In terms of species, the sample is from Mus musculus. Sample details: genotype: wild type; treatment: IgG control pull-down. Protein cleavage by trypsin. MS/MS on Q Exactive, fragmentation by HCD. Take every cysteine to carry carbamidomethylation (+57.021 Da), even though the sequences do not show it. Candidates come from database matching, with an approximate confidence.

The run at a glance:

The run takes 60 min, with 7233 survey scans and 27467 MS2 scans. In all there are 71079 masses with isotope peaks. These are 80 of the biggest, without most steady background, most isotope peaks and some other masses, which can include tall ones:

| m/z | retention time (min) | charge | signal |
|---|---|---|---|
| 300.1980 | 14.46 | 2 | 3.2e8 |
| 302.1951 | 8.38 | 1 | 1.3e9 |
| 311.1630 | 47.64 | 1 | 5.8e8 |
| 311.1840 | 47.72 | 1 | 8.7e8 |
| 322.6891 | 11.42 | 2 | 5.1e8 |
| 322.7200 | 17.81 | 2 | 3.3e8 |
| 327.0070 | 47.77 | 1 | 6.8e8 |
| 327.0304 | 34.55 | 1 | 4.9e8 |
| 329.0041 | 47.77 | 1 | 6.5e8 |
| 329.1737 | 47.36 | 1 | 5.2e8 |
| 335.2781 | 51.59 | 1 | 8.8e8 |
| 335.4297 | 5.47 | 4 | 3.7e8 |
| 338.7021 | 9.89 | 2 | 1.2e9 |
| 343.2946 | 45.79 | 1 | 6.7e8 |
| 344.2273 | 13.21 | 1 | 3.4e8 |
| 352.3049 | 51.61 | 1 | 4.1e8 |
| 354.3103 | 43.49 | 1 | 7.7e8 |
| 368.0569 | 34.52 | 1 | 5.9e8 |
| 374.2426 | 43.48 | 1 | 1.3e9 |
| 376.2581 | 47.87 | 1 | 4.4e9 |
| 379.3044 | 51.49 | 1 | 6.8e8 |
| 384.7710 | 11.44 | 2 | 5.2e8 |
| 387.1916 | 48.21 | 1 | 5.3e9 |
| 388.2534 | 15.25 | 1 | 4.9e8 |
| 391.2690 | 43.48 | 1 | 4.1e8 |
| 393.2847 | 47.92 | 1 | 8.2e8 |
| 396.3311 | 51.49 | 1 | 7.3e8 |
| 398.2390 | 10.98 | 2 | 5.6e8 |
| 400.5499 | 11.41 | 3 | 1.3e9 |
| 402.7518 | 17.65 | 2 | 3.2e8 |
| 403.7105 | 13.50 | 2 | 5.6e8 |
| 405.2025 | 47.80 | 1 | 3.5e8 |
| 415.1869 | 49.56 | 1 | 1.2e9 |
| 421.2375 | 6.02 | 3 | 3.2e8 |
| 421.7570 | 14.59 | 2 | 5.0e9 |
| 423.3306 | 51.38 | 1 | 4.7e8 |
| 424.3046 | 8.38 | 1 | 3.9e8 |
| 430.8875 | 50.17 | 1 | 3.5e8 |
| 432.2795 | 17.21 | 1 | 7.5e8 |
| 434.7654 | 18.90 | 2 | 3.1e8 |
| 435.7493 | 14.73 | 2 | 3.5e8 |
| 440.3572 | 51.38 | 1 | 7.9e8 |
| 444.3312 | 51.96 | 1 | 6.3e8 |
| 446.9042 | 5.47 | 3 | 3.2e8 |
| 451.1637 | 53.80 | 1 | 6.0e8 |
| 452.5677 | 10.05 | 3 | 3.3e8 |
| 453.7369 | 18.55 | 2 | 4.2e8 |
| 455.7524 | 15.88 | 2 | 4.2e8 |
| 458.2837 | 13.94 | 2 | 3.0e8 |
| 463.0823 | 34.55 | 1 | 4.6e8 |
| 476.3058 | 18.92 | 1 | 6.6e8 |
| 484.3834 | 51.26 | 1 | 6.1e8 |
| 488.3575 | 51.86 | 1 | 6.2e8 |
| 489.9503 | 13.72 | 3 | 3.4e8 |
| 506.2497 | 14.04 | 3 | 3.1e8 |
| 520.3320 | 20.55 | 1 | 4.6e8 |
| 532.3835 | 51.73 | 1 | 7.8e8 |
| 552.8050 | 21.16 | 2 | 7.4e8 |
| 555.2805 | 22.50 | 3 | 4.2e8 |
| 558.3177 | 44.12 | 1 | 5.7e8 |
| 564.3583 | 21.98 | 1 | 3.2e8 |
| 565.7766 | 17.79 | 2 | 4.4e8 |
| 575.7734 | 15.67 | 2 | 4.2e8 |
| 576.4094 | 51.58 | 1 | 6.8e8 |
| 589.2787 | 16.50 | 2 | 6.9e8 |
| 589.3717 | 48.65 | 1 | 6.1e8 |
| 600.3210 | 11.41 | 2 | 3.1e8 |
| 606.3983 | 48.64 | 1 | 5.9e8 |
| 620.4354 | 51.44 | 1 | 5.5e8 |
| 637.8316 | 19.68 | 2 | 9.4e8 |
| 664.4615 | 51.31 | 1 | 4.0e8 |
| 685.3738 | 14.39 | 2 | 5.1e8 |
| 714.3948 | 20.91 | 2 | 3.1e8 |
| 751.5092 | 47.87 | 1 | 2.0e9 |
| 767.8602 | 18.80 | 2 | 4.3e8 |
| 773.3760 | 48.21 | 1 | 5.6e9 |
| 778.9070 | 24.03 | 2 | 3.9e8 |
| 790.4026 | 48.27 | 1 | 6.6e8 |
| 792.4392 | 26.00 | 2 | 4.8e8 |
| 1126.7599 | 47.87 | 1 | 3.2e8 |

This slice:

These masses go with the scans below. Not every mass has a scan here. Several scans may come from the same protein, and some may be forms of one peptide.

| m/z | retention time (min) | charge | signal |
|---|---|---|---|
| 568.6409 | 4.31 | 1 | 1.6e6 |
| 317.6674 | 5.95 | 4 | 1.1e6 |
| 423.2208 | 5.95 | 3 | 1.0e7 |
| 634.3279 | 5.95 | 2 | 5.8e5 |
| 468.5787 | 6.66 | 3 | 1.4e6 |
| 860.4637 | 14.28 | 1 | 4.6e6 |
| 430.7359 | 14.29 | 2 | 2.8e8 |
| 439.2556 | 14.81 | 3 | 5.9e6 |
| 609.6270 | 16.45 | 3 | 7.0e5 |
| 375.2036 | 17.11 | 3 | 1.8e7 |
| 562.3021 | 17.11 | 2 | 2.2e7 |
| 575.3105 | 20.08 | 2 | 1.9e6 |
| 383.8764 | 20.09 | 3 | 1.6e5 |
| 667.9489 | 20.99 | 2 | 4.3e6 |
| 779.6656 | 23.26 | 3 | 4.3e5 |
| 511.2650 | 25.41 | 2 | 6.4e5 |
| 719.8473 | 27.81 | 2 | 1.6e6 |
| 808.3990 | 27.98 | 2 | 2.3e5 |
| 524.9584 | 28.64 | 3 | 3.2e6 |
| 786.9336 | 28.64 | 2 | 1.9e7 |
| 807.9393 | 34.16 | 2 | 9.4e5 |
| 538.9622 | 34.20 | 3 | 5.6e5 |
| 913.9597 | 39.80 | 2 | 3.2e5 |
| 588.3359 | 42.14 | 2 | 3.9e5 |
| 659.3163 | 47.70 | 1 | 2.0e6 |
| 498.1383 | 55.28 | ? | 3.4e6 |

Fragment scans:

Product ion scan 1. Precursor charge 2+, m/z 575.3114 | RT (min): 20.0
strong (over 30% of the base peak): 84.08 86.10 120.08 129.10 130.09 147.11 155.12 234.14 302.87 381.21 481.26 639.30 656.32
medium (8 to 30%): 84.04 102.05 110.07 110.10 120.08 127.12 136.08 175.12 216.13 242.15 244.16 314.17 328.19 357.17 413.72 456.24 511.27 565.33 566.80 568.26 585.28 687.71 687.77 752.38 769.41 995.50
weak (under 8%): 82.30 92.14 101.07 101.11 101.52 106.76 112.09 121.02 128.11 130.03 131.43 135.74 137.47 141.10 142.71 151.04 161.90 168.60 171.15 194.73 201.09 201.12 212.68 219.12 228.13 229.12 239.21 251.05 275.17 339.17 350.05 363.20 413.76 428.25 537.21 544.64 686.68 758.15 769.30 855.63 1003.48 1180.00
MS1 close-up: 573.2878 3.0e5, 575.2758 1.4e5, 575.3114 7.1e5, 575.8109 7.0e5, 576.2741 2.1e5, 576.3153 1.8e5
Fragment matches: y1 (147.11) | y2 (234.14) | y3 (381.21) | y5 (565.33) | y9 (995.50) | b1 (155.12) | b2 (242.15) | b3 (357.17) | b4 (456.24) | b5 (585.28) | b6 (656.32) | b7 (769.41) | y1-H2O (129.10) | y1-NH3 (130.09) | y2-H2O (216.13) | y3-H2O (363.20) | b3-H2O (339.17) | b5-NH3 (568.26) | b6-NH3 (639.30) | b7-NH3 (752.38) | a1 (127.12) | a4 (428.25) | prec-NH3^2 (566.80) | int EA (201.09) | int VE-CO (201.12) | int VE (229.12) | int EAI (314.17) | Imm-E-H2O (84.04) | Imm-K-NH3 (84.08) | Imm-L/I (86.10) | Imm-K (101.11) | Imm-E (102.05) | Imm-F (120.08)
Peptide matches:
- [Delta:H(2)C(2)]-KSDVEAIFSK 90%
From: Heterogeneous nuclear ribonucleoproteins C1/C2 (Hnrnpc, Q9Z204)

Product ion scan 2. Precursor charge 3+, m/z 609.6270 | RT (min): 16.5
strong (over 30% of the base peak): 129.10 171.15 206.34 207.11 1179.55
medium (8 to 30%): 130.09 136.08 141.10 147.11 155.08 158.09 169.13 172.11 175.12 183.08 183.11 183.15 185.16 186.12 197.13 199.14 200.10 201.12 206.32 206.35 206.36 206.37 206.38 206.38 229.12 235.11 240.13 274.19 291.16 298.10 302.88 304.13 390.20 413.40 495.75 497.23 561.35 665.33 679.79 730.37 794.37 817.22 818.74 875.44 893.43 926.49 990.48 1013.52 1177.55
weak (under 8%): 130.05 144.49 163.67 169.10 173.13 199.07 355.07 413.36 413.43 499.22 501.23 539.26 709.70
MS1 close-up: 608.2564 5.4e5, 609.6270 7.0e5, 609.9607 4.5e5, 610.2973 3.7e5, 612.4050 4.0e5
Fragment matches: y1 (147.11) | y3 (390.20) | y5 (665.33) | y6 (794.37) | y7 (893.43) | y8 (990.48) | y8^2 (495.75) | y9^2 (539.26) | b2 (200.10) | y1-H2O (129.10) | y1-NH3 (130.09) | y6-CH4SO (730.37) | y7-H2O (875.44) | y8-CH4SO (926.49) | y9-CH4SO (1013.52) | b2-NH3 (183.08) | b3-NH3 (298.10) | b5-H2O (497.23) | a2 (172.11)
Peptide matches:
- QADLSFSSPVEM[Oxidation]KNEK isolated at M+1 99%
From: Heterogeneous nuclear ribonucleoproteins C1/C2 (Hnrnpc, Q9Z204)

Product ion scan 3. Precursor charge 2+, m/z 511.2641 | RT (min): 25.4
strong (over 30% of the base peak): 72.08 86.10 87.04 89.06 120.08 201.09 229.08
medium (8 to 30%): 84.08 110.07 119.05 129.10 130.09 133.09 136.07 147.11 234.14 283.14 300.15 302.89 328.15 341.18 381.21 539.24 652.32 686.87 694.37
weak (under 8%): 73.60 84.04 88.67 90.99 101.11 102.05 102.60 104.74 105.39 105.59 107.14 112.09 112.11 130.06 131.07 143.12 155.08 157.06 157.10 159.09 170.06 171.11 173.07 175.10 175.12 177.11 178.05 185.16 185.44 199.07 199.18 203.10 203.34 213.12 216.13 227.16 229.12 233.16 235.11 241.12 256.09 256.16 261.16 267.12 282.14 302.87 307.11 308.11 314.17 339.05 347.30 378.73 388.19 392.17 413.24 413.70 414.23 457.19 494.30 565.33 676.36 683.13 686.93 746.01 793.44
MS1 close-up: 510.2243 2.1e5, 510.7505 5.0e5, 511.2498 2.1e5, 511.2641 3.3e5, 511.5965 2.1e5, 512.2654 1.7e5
Against scan 1, the neutral mass is about 128.09 Da lighter. Shared peaks include that scan's y1, y2, y3 and y5. Moved by the same mass: that scan's b3 to 229.08 (b2 here), b4 to 328.15 (b3 here), b5 to 457.19 (b4 here).
Fragment matches: y1 (147.11) | y2 (234.14) | y3 (381.21) | y4 (494.30) | y5 (565.33) | y6 (694.37) | y7 (793.44) | b2 (229.08) | b3 (328.15) | b4 (457.19) | y1-H2O (129.10) | y1-NH3 (130.09) | y2-H2O (216.13) | y6-H2O (676.36) | a2 (201.09) | a3 (300.15) | int VE (229.12) | int IF-CO (233.16) | int FS (235.11) | int IF (261.16) | int EAI (314.17) | int VEAI (413.24) | Imm-V (72.08) | Imm-E-H2O (84.04) | Imm-K-NH3 (84.08) | Imm-L/I (86.10) | Imm-K (101.11) | Imm-E (102.05) | Imm-F (120.08)
Peptide matches:
- [Delta:H(2)C(2)]-SDVEAIFSK 85%
From: Heterogeneous nuclear ribonucleoproteins C1/C2 (Hnrnpc, Q9Z204)

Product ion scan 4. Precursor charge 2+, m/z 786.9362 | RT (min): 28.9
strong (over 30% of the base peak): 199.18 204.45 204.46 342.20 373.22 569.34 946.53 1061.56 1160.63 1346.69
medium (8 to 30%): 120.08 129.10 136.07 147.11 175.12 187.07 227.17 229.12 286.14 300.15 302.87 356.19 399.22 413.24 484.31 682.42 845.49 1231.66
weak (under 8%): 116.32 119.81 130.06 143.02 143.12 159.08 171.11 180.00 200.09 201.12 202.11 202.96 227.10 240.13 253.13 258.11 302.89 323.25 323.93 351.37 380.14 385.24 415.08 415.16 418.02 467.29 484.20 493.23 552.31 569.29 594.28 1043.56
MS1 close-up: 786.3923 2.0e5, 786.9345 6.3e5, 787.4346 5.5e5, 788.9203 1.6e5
Fragment matches: y1 (175.12) | y3 (373.22) | y5 (569.34) | y6 (682.42) | y7 (845.49) | y8 (946.53) | y9 (1061.56) | y10 (1160.63) | y11 (1231.66) | y12 (1346.69) | b2 (227.17) | b3 (342.20) | b4 (413.24) | y3-NH3 (356.19) | y5-NH3 (552.31) | y9-H2O (1043.56) | a2 (199.18) | a4 (385.24) | int AV-CO (143.12) | int DA-CO (159.08) | int AV (171.11) | int DA (187.07) | int LD-CO (201.12) | int LD (229.12) | int DAV (286.14) | int LDA (300.15) | int DTY (380.14) | int LDAV (399.22) | int DTYI (493.23) | Imm-Y (136.07)
Peptide matches:
- LLDAVDTYIPVPTR 99%
From: Elongation factor Tu, mitochondrial (Tufm, Q8BFR5)

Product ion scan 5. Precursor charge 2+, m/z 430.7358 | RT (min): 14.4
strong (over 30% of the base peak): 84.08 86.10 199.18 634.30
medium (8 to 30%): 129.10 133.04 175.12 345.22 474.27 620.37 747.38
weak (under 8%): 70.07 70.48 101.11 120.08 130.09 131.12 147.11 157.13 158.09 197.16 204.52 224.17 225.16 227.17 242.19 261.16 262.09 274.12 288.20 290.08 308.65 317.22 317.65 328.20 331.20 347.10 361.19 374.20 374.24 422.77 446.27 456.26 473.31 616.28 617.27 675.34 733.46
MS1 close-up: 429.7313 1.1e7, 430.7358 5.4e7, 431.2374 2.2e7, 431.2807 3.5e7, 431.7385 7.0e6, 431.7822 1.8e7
Fragment matches: y1 (175.12) | y3 (361.19) | y4 (474.27) | y5 (634.30) | y5^2 (317.65) | y6 (747.38) | y6^2 (374.20) | b2 (227.17) | y1-NH3 (158.09) | y4-H2O (456.26) | y5-NH3 (617.27) | a2 (199.18) | int LC (274.12) | Imm-L/I (86.10) | Imm-C(cam) (133.04)
Peptide matches:
- LLCLQ[Deamidated]GR 85%
- LIDACLR 10%
From: Aldehyde dehydrogenase X, mitochondrial (Aldh1b1, Q9CZS1)

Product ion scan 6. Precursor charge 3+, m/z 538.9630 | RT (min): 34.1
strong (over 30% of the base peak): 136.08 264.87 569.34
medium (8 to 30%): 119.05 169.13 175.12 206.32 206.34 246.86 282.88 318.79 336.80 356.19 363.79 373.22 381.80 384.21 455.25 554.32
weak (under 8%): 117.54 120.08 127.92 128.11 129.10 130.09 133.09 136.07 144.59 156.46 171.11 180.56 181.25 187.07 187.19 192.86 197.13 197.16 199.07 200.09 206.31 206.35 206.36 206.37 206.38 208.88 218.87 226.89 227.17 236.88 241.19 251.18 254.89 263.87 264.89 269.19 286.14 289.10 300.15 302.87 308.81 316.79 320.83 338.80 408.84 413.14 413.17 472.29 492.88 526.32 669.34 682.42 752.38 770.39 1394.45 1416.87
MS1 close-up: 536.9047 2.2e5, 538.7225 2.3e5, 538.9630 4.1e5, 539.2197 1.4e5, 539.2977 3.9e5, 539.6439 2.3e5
Compared with scan 4, this peptide measures about 42.01 Da heavier. Shared peaks include that scan's y1, y3, y5 and y6. Shifted by that mass: scan 4's b2 to 269.19, b3 to 384.21, b4 to 455.25.
Fragment matches: y1 (175.12) | y3 (373.22) | y4 (472.29) | y5 (569.34) | y6 (682.42) | b2 (269.19) | b3 (384.21) | b4 (455.25) | b5 (554.32) | b6 (669.34) | b7 (770.39) | y3-NH3 (356.19) | b2-H2O (251.18) | b7-H2O (752.38) | a1 (128.11) | a2 (241.19) | a5 (526.32) | int DAV (286.14) | int LDA (300.15) | Imm-Y (136.08)
Peptide matches:
- [Acetyl]-LLDAVDTYIPVPTR 90%
From: Elongation factor Tu, mitochondrial (Tufm, Q8BFR5)

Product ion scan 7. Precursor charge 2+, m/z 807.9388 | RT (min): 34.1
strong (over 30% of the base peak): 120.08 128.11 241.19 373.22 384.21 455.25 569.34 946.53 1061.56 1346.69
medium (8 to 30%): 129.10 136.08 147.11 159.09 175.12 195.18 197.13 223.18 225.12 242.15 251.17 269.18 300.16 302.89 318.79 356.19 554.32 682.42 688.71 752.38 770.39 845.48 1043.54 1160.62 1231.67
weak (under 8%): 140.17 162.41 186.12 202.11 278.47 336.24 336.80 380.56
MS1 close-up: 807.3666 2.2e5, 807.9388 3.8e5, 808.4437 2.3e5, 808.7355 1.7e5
Same neutral mass as scan 6, at another charge and at about the same time. Recurring here: scan 6's b3, b4, b5, b7, y1, y3, y5 and y6.
Fragment matches: y1 (175.12) | y3 (373.22) | y5 (569.34) | y6 (682.42) | y7 (845.48) | y8 (946.53) | y9 (1061.56) | y10 (1160.62) | y11 (1231.67) | y12 (1346.69) | b2 (269.18) | b3 (384.21) | b4 (455.25) | b5 (554.32) | b7 (770.39) | y3-NH3 (356.19) | y9-H2O (1043.54) | b2-H2O (251.17) | b7-H2O (752.38) | a1 (128.11) | a2 (241.19) | int PV (197.13) | int LDA (300.16) | Imm-Y (136.08)
Peptide matches:
- [Acetyl]-LLDAVDTYIPVPTR 85%
From: Elongation factor Tu, mitochondrial (Tufm, Q8BFR5)

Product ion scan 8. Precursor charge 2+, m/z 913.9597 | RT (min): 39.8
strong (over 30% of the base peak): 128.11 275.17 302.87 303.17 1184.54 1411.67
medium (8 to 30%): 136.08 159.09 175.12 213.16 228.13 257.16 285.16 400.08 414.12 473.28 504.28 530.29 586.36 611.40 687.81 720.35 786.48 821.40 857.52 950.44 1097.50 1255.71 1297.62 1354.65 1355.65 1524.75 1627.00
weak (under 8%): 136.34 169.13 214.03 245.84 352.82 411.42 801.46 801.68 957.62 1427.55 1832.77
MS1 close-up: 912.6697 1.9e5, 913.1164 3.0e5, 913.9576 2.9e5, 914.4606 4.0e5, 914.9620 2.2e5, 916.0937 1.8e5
Fragment matches: y1 (175.12) | y4 (504.28) | y6 (720.35) | y7 (821.40) | y8 (950.44) | y9 (1097.50) | y10 (1184.54) | y11 (1297.62) | y12 (1354.65) | y13 (1411.67) | y14 (1524.75) | b2 (303.17) | b4 (473.28) | b5 (530.29) | b2-H2O (285.16) | a1 (128.11) | a2 (275.17) | int IGG (228.13) | y12 13C (1355.65)
Peptide matches:
- [Acetyl]-LFIGGLSFETTDESLR 80%
From: Heterogeneous nuclear ribonucleoprotein A1 (Hnrnpa1, P49312), if the peptide is right

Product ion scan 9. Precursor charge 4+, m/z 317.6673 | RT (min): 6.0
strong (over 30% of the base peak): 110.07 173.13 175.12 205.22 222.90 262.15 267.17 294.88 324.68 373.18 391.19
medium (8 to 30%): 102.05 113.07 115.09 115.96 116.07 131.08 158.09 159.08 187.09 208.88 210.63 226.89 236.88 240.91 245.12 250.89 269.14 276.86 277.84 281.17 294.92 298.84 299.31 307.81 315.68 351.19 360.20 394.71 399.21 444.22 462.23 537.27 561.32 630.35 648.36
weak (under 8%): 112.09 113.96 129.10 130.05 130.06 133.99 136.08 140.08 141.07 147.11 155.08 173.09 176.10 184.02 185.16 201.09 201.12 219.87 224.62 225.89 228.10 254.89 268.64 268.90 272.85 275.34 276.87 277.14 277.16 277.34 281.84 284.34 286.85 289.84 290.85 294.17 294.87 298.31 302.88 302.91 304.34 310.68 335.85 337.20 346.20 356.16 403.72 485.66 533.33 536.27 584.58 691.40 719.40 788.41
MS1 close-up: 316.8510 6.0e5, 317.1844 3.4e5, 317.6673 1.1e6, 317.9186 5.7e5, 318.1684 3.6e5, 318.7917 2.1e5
Fragment matches: y1 (175.12) | y2 (262.15) | y3 (391.19) | y4 (462.23) | b2 (294.17) | b3^2 (176.10) | b4^2 (224.62) | b5 (561.32) | b5^2 (281.17) | b6 (648.36) | b6^2 (324.68) | b7 (719.40) | b7^2 (360.20) | b8^2 (403.72) | y1-NH3 (158.09) | y2-NH3 (245.12) | y3-H2O (373.18) | y3-H2O^2 (187.09) | y4-H2O (444.22) | b2-NH3 (277.14) | b6-H2O (630.35) | b6-H2O^2 (315.68) | b8-H2O (788.41) | b8-H2O^2 (394.71) | a5 (533.33) | a7 (691.40) | int SA-CO (131.08) | int SA-H2O (141.07) | int GP (155.08) | int SA (159.08) | int AE-CO (173.09) | int LS-CO (173.13) | int AE (201.09) | int LS (201.12) | Imm-E (102.05) | Imm-H (110.07) | Imm-R-NH3 (112.09)
Peptide matches:
- HRGPLSASAESR 99%
From: Small ribosomal subunit protein uS9m (Mrps9, Q9D7N3)

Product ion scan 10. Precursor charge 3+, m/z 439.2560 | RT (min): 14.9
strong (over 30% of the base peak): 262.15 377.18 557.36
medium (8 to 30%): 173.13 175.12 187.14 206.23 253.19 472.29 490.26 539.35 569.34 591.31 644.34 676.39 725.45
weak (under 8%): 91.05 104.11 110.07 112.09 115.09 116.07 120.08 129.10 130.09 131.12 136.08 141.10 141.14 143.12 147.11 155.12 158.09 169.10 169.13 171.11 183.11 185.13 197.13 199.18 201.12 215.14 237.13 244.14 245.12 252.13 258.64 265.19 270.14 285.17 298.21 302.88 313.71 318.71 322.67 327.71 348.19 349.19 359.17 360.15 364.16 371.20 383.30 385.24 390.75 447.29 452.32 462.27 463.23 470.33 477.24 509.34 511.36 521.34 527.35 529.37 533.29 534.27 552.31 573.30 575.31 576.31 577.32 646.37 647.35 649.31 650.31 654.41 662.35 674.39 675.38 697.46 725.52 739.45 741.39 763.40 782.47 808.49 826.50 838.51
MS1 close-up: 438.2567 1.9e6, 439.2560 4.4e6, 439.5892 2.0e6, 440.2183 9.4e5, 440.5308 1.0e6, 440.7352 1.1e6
Fragment matches: y1 (175.12) | y4 (472.29) | y5 (569.34) | y5^2 (285.17) | y7 (739.45) | y8 (838.51) | b4 (477.24) | b5 (576.31) | b6 (647.35) | y1-NH3 (158.09) | y5-NH3 (552.31) | Imm-H (110.07) | Imm-R-NH3 (112.09) | b5 13C (577.32)
Peptide matches:
- LPEHVAVPPTVR isolated at M+1 75%
From: Alpha-sarcoglycan (Sgca, P82350), if the peptide is right

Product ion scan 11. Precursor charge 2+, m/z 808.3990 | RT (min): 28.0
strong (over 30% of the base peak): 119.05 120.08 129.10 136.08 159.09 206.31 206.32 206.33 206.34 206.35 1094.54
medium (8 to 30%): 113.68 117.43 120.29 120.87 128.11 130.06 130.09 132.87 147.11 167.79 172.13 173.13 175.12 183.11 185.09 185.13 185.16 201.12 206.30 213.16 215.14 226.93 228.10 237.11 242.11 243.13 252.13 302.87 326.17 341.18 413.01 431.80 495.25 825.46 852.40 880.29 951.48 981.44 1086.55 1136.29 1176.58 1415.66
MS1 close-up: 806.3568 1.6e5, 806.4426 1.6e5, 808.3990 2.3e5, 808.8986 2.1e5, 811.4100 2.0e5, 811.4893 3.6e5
Fragment matches: y1 (147.11) | y4 (495.25) | y7 (852.40) | y8 (981.44) | y9 (1094.54) | y12 (1415.66) | b2 (201.12) | y1-H2O (129.10) | y1-NH3 (130.09) | b2-H2O (183.11) | b4-H2O (341.18) | a2 (173.13) | Imm-Y (136.08)
Peptide matches:
- VTSAYLQ[Deamidated]DIENAYK 85%
From: NADH dehydrogenase [ubiquinone] 1 alpha subcomplex subunit 10, mitochondrial (Ndufa10, Q99LC3)

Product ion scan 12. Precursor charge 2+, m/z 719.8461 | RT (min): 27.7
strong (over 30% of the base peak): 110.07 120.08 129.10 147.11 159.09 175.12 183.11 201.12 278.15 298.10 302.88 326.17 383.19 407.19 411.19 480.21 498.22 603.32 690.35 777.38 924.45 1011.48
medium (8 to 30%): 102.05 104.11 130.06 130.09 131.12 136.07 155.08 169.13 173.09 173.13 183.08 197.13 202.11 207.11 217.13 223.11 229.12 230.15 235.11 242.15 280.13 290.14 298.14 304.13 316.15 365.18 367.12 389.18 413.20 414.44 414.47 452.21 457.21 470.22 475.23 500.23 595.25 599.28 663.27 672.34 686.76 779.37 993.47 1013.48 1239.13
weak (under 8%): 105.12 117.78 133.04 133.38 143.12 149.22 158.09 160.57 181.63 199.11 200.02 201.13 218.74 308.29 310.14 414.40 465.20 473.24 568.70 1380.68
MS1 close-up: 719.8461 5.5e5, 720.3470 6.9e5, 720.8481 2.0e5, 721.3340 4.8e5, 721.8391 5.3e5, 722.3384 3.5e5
Fragment matches: y1 (147.11) | y2 (278.15) | y3 (407.19) | y5 (603.32) | y6 (690.35) | y7 (777.38) | y8 (924.45) | y9 (1011.48) | y1-H2O (129.10) | y1-NH3 (130.09) | y3-H2O (389.18) | y6-H2O (672.34) | y9-H2O (993.47) | b2-NH3 (183.08) | b3-NH3 (298.10) | b4-NH3 (411.19) | b5-NH3 (498.22) | int PV-CO (169.13) | int LS-CO (173.13) | int LS-H2O (183.11) | int PV (197.13) | int LS (201.12) | int SF-CO (207.11) | int DL (229.12) | int SF (235.11) | int DLS-H2O (298.14) | int DLS (316.15) | int PVE (326.17) | int SPVE (413.20) | int PVEM (457.21) | Imm-E (102.05) | Imm-F (120.08)
Peptide matches:
- QADLSFSSPVEMK 99%
From: Heterogeneous nuclear ribonucleoproteins C1/C2 (Hnrnpc, Q9Z204)

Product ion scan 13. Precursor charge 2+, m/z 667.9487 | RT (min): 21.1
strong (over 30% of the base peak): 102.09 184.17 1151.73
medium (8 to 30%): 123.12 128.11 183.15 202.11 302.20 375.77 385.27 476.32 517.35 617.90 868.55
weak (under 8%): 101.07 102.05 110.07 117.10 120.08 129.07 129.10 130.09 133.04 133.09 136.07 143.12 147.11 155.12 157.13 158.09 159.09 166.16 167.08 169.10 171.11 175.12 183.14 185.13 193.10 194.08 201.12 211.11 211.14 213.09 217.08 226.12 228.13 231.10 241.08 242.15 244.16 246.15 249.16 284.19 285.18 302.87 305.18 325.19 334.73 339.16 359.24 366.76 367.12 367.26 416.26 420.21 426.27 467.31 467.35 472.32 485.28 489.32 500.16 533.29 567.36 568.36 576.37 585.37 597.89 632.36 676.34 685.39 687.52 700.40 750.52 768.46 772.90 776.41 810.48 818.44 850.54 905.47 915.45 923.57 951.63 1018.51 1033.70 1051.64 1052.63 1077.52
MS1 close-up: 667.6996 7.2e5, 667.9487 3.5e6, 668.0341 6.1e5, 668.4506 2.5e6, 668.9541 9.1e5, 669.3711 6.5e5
Fragment matches: no assignments
Peptide matches: no peptide assigned

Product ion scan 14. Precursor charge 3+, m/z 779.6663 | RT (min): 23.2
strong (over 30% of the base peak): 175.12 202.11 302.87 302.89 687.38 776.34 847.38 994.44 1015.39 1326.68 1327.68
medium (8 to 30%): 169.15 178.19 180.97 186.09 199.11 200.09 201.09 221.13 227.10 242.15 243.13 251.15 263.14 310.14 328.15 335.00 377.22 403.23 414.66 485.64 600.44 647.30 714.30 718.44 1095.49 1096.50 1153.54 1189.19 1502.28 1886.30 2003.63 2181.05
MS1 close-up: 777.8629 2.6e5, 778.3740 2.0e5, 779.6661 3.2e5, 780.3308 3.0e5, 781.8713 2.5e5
Fragment matches: y1 (175.12) | y3 (403.23) | y5 (647.30) | y6 (776.34) | y7 (847.38) | y8 (994.44) | y9 (1095.49) | b2 (251.15) | b6 (714.30) | b9 (1015.39) | int PET-H2O (310.14) | int PET (328.15) | y9 13C (1096.50)
Peptide matches:
- HLANM[Oxidation]MGEDPETFAEEDIDR isolated at M+1 50%
- HLANMM[Oxidation]GEDPETFAEEDIDR isolated at M+1 45%
From: Small ribosomal subunit protein uS9m (Mrps9, Q9D7N3)

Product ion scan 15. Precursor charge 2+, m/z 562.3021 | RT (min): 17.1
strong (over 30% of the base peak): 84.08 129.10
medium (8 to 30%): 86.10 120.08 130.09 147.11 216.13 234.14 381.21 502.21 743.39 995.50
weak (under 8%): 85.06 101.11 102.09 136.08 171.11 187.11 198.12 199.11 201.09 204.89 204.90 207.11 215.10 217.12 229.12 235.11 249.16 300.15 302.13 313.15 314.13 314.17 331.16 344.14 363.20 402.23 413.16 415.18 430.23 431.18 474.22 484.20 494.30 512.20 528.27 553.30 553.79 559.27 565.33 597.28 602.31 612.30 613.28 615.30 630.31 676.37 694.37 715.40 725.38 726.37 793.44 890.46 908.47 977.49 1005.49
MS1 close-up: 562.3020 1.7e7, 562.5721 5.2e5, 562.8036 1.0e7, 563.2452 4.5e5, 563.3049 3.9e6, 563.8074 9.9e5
Relative to scan 1, the neutral mass is about 26.02 Da lighter. The peaks in common include that scan's y1, y2, y3, y5 and y9. Shifted by that mass: that scan's b2 to 216.13, b3 to 331.16, b4 to 430.23, b5 to 559.27, b6 to 630.31.
Fragment matches: y1 (147.11) | y2 (234.14) | y3 (381.21) | y4 (494.30) | y5 (565.33) | y6 (694.37) | y7 (793.44) | y8 (908.47) | y9 (995.50) | b2 (216.13) | b3 (331.16) | b4 (430.23) | b5 (559.27) | b6 (630.31) | b7 (743.39) | b8 (890.46) | b9 (977.49) | y1-H2O (129.10) | y1-NH3 (130.09) | y2-NH3 (217.12) | y3-H2O (363.20) | y6-H2O (676.37) | b2-H2O (198.12) | b2-NH3 (199.11) | b3-H2O (313.15) | b3-NH3 (314.13) | b6-H2O (612.30) | b6-NH3 (613.28) | b7-H2O (725.38) | b7-NH3 (726.37) | a1 (101.11) | a4 (402.23) | a6 (602.31) | a7 (715.40) | prec-H2O^2 (553.30) | prec-NH3^2 (553.79) | int DV-CO (187.11) | int EA (201.09) | int FS-CO (207.11) | int DV (215.10) | int VE (229.12) | int FS (235.11) | int VEA (300.15) | int SDV (302.13) | int EAI (314.17) | int DVE (344.14) | int DVEA (415.18) | int SDVE (431.18) | Imm-K-NH3 (84.08) | Imm-L/I (86.10) | Imm-F (120.08)
Peptide matches:
- KSDVEAIFSK 99%
From: Heterogeneous nuclear ribonucleoproteins C1/C2 (Hnrnpc, Q9Z204)

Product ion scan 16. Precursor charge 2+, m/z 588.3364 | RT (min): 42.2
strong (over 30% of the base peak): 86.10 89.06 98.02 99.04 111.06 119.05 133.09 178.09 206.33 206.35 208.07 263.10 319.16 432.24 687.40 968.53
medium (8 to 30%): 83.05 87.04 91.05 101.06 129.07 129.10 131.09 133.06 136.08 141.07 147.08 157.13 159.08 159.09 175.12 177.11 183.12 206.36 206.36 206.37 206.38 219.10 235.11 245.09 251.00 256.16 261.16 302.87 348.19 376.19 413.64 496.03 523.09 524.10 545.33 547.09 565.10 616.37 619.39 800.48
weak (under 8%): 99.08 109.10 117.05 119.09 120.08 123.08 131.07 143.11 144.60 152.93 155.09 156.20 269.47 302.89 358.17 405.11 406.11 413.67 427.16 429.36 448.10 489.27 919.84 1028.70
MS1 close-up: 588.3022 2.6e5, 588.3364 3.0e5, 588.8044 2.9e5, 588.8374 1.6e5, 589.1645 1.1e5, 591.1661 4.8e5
Fragment matches: y3 (319.16) | y4 (432.24) | y5 (545.33) | y6 (616.37) | y7 (687.40) | y8 (800.48) | b2 (263.10) | b3 (376.19) | b4 (489.27) | y1-H2O (129.10) | b2-H2O (245.09) | b3-H2O (358.17) | a1 (178.09) | a2 (235.11) | a3 (348.19) | int LAA (256.16) | Imm-L/I (86.10) | Imm-Y (136.08)
Peptide matches:
- [Acetyl]-YGLLAAILGDK 65%
From: NADH dehydrogenase [ubiquinone] 1 alpha subcomplex subunit 10, mitochondrial (Ndufa10, Q99LC3), if the peptide is right

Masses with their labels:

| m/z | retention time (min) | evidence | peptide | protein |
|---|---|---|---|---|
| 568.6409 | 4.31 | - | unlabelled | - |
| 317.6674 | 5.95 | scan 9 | HRGPLSASAESR | Mrps9 |
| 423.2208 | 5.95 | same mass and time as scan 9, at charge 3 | HRGPLSASAESR | Mrps9 |
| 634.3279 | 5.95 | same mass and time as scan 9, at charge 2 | HRGPLSASAESR | Mrps9 |
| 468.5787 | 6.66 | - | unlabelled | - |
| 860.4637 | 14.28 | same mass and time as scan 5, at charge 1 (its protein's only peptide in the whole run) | LLCLQ[Deamidated]GR | Aldh1b1 (rests on one peptide) |
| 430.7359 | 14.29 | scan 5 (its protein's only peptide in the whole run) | LLCLQ[Deamidated]GR | Aldh1b1 (rests on one peptide) |
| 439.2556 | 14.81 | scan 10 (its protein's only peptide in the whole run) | LPEHVAVPPTVR isolated at M+1 (uncertain) | Sgca, if the peptide is right (rests on one peptide) |
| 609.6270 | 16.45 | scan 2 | QADLSFSSPVEM[Oxidation]KNEK isolated at M+1 | Hnrnpc |
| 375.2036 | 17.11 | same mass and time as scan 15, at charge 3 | KSDVEAIFSK | Hnrnpc |
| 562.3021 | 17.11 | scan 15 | KSDVEAIFSK | Hnrnpc |
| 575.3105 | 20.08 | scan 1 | [Delta:H(2)C(2)]-KSDVEAIFSK | Hnrnpc |
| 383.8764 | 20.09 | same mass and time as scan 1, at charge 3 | [Delta:H(2)C(2)]-KSDVEAIFSK | Hnrnpc |
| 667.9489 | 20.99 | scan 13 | unlabelled | - |
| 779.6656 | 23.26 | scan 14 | HLANM[Oxidation]MGEDPETFAEEDIDR isolated at M+1 (site uncertain) | Mrps9 |
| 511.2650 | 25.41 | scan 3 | [Delta:H(2)C(2)]-SDVEAIFSK | Hnrnpc |
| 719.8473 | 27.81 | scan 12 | QADLSFSSPVEMK | Hnrnpc |
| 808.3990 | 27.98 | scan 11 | VTSAYLQ[Deamidated]DIENAYK | Ndufa10 |
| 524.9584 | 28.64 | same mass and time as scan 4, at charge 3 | LLDAVDTYIPVPTR | Tufm |
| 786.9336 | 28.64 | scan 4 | LLDAVDTYIPVPTR | Tufm |
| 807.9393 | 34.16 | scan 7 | [Acetyl]-LLDAVDTYIPVPTR | Tufm |
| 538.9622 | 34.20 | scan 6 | [Acetyl]-LLDAVDTYIPVPTR | Tufm |
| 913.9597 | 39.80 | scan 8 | [Acetyl]-LFIGGLSFETTDESLR (uncertain) | Hnrnpa1, if the peptide is right |
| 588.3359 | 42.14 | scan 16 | [Acetyl]-YGLLAAILGDK (uncertain) | Ndufa10, if the peptide is right |
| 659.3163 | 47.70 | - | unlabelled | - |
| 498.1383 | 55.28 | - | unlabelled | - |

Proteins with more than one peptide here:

- Scans 1, 2, 3, 12 and 15: 4 peptides of Heterogeneous nuclear ribonucleoproteins C1/C2 (Hnrnpc, Q9Z204). These scans cover residues 30-39 and 225-240 of its 313 residues.
- Scans 9 and 14: 2 peptides of Small ribosomal subunit protein uS9m (Mrps9, Q9D7N3). These scans cover residues 87-106 and 175-186 of its 390 residues.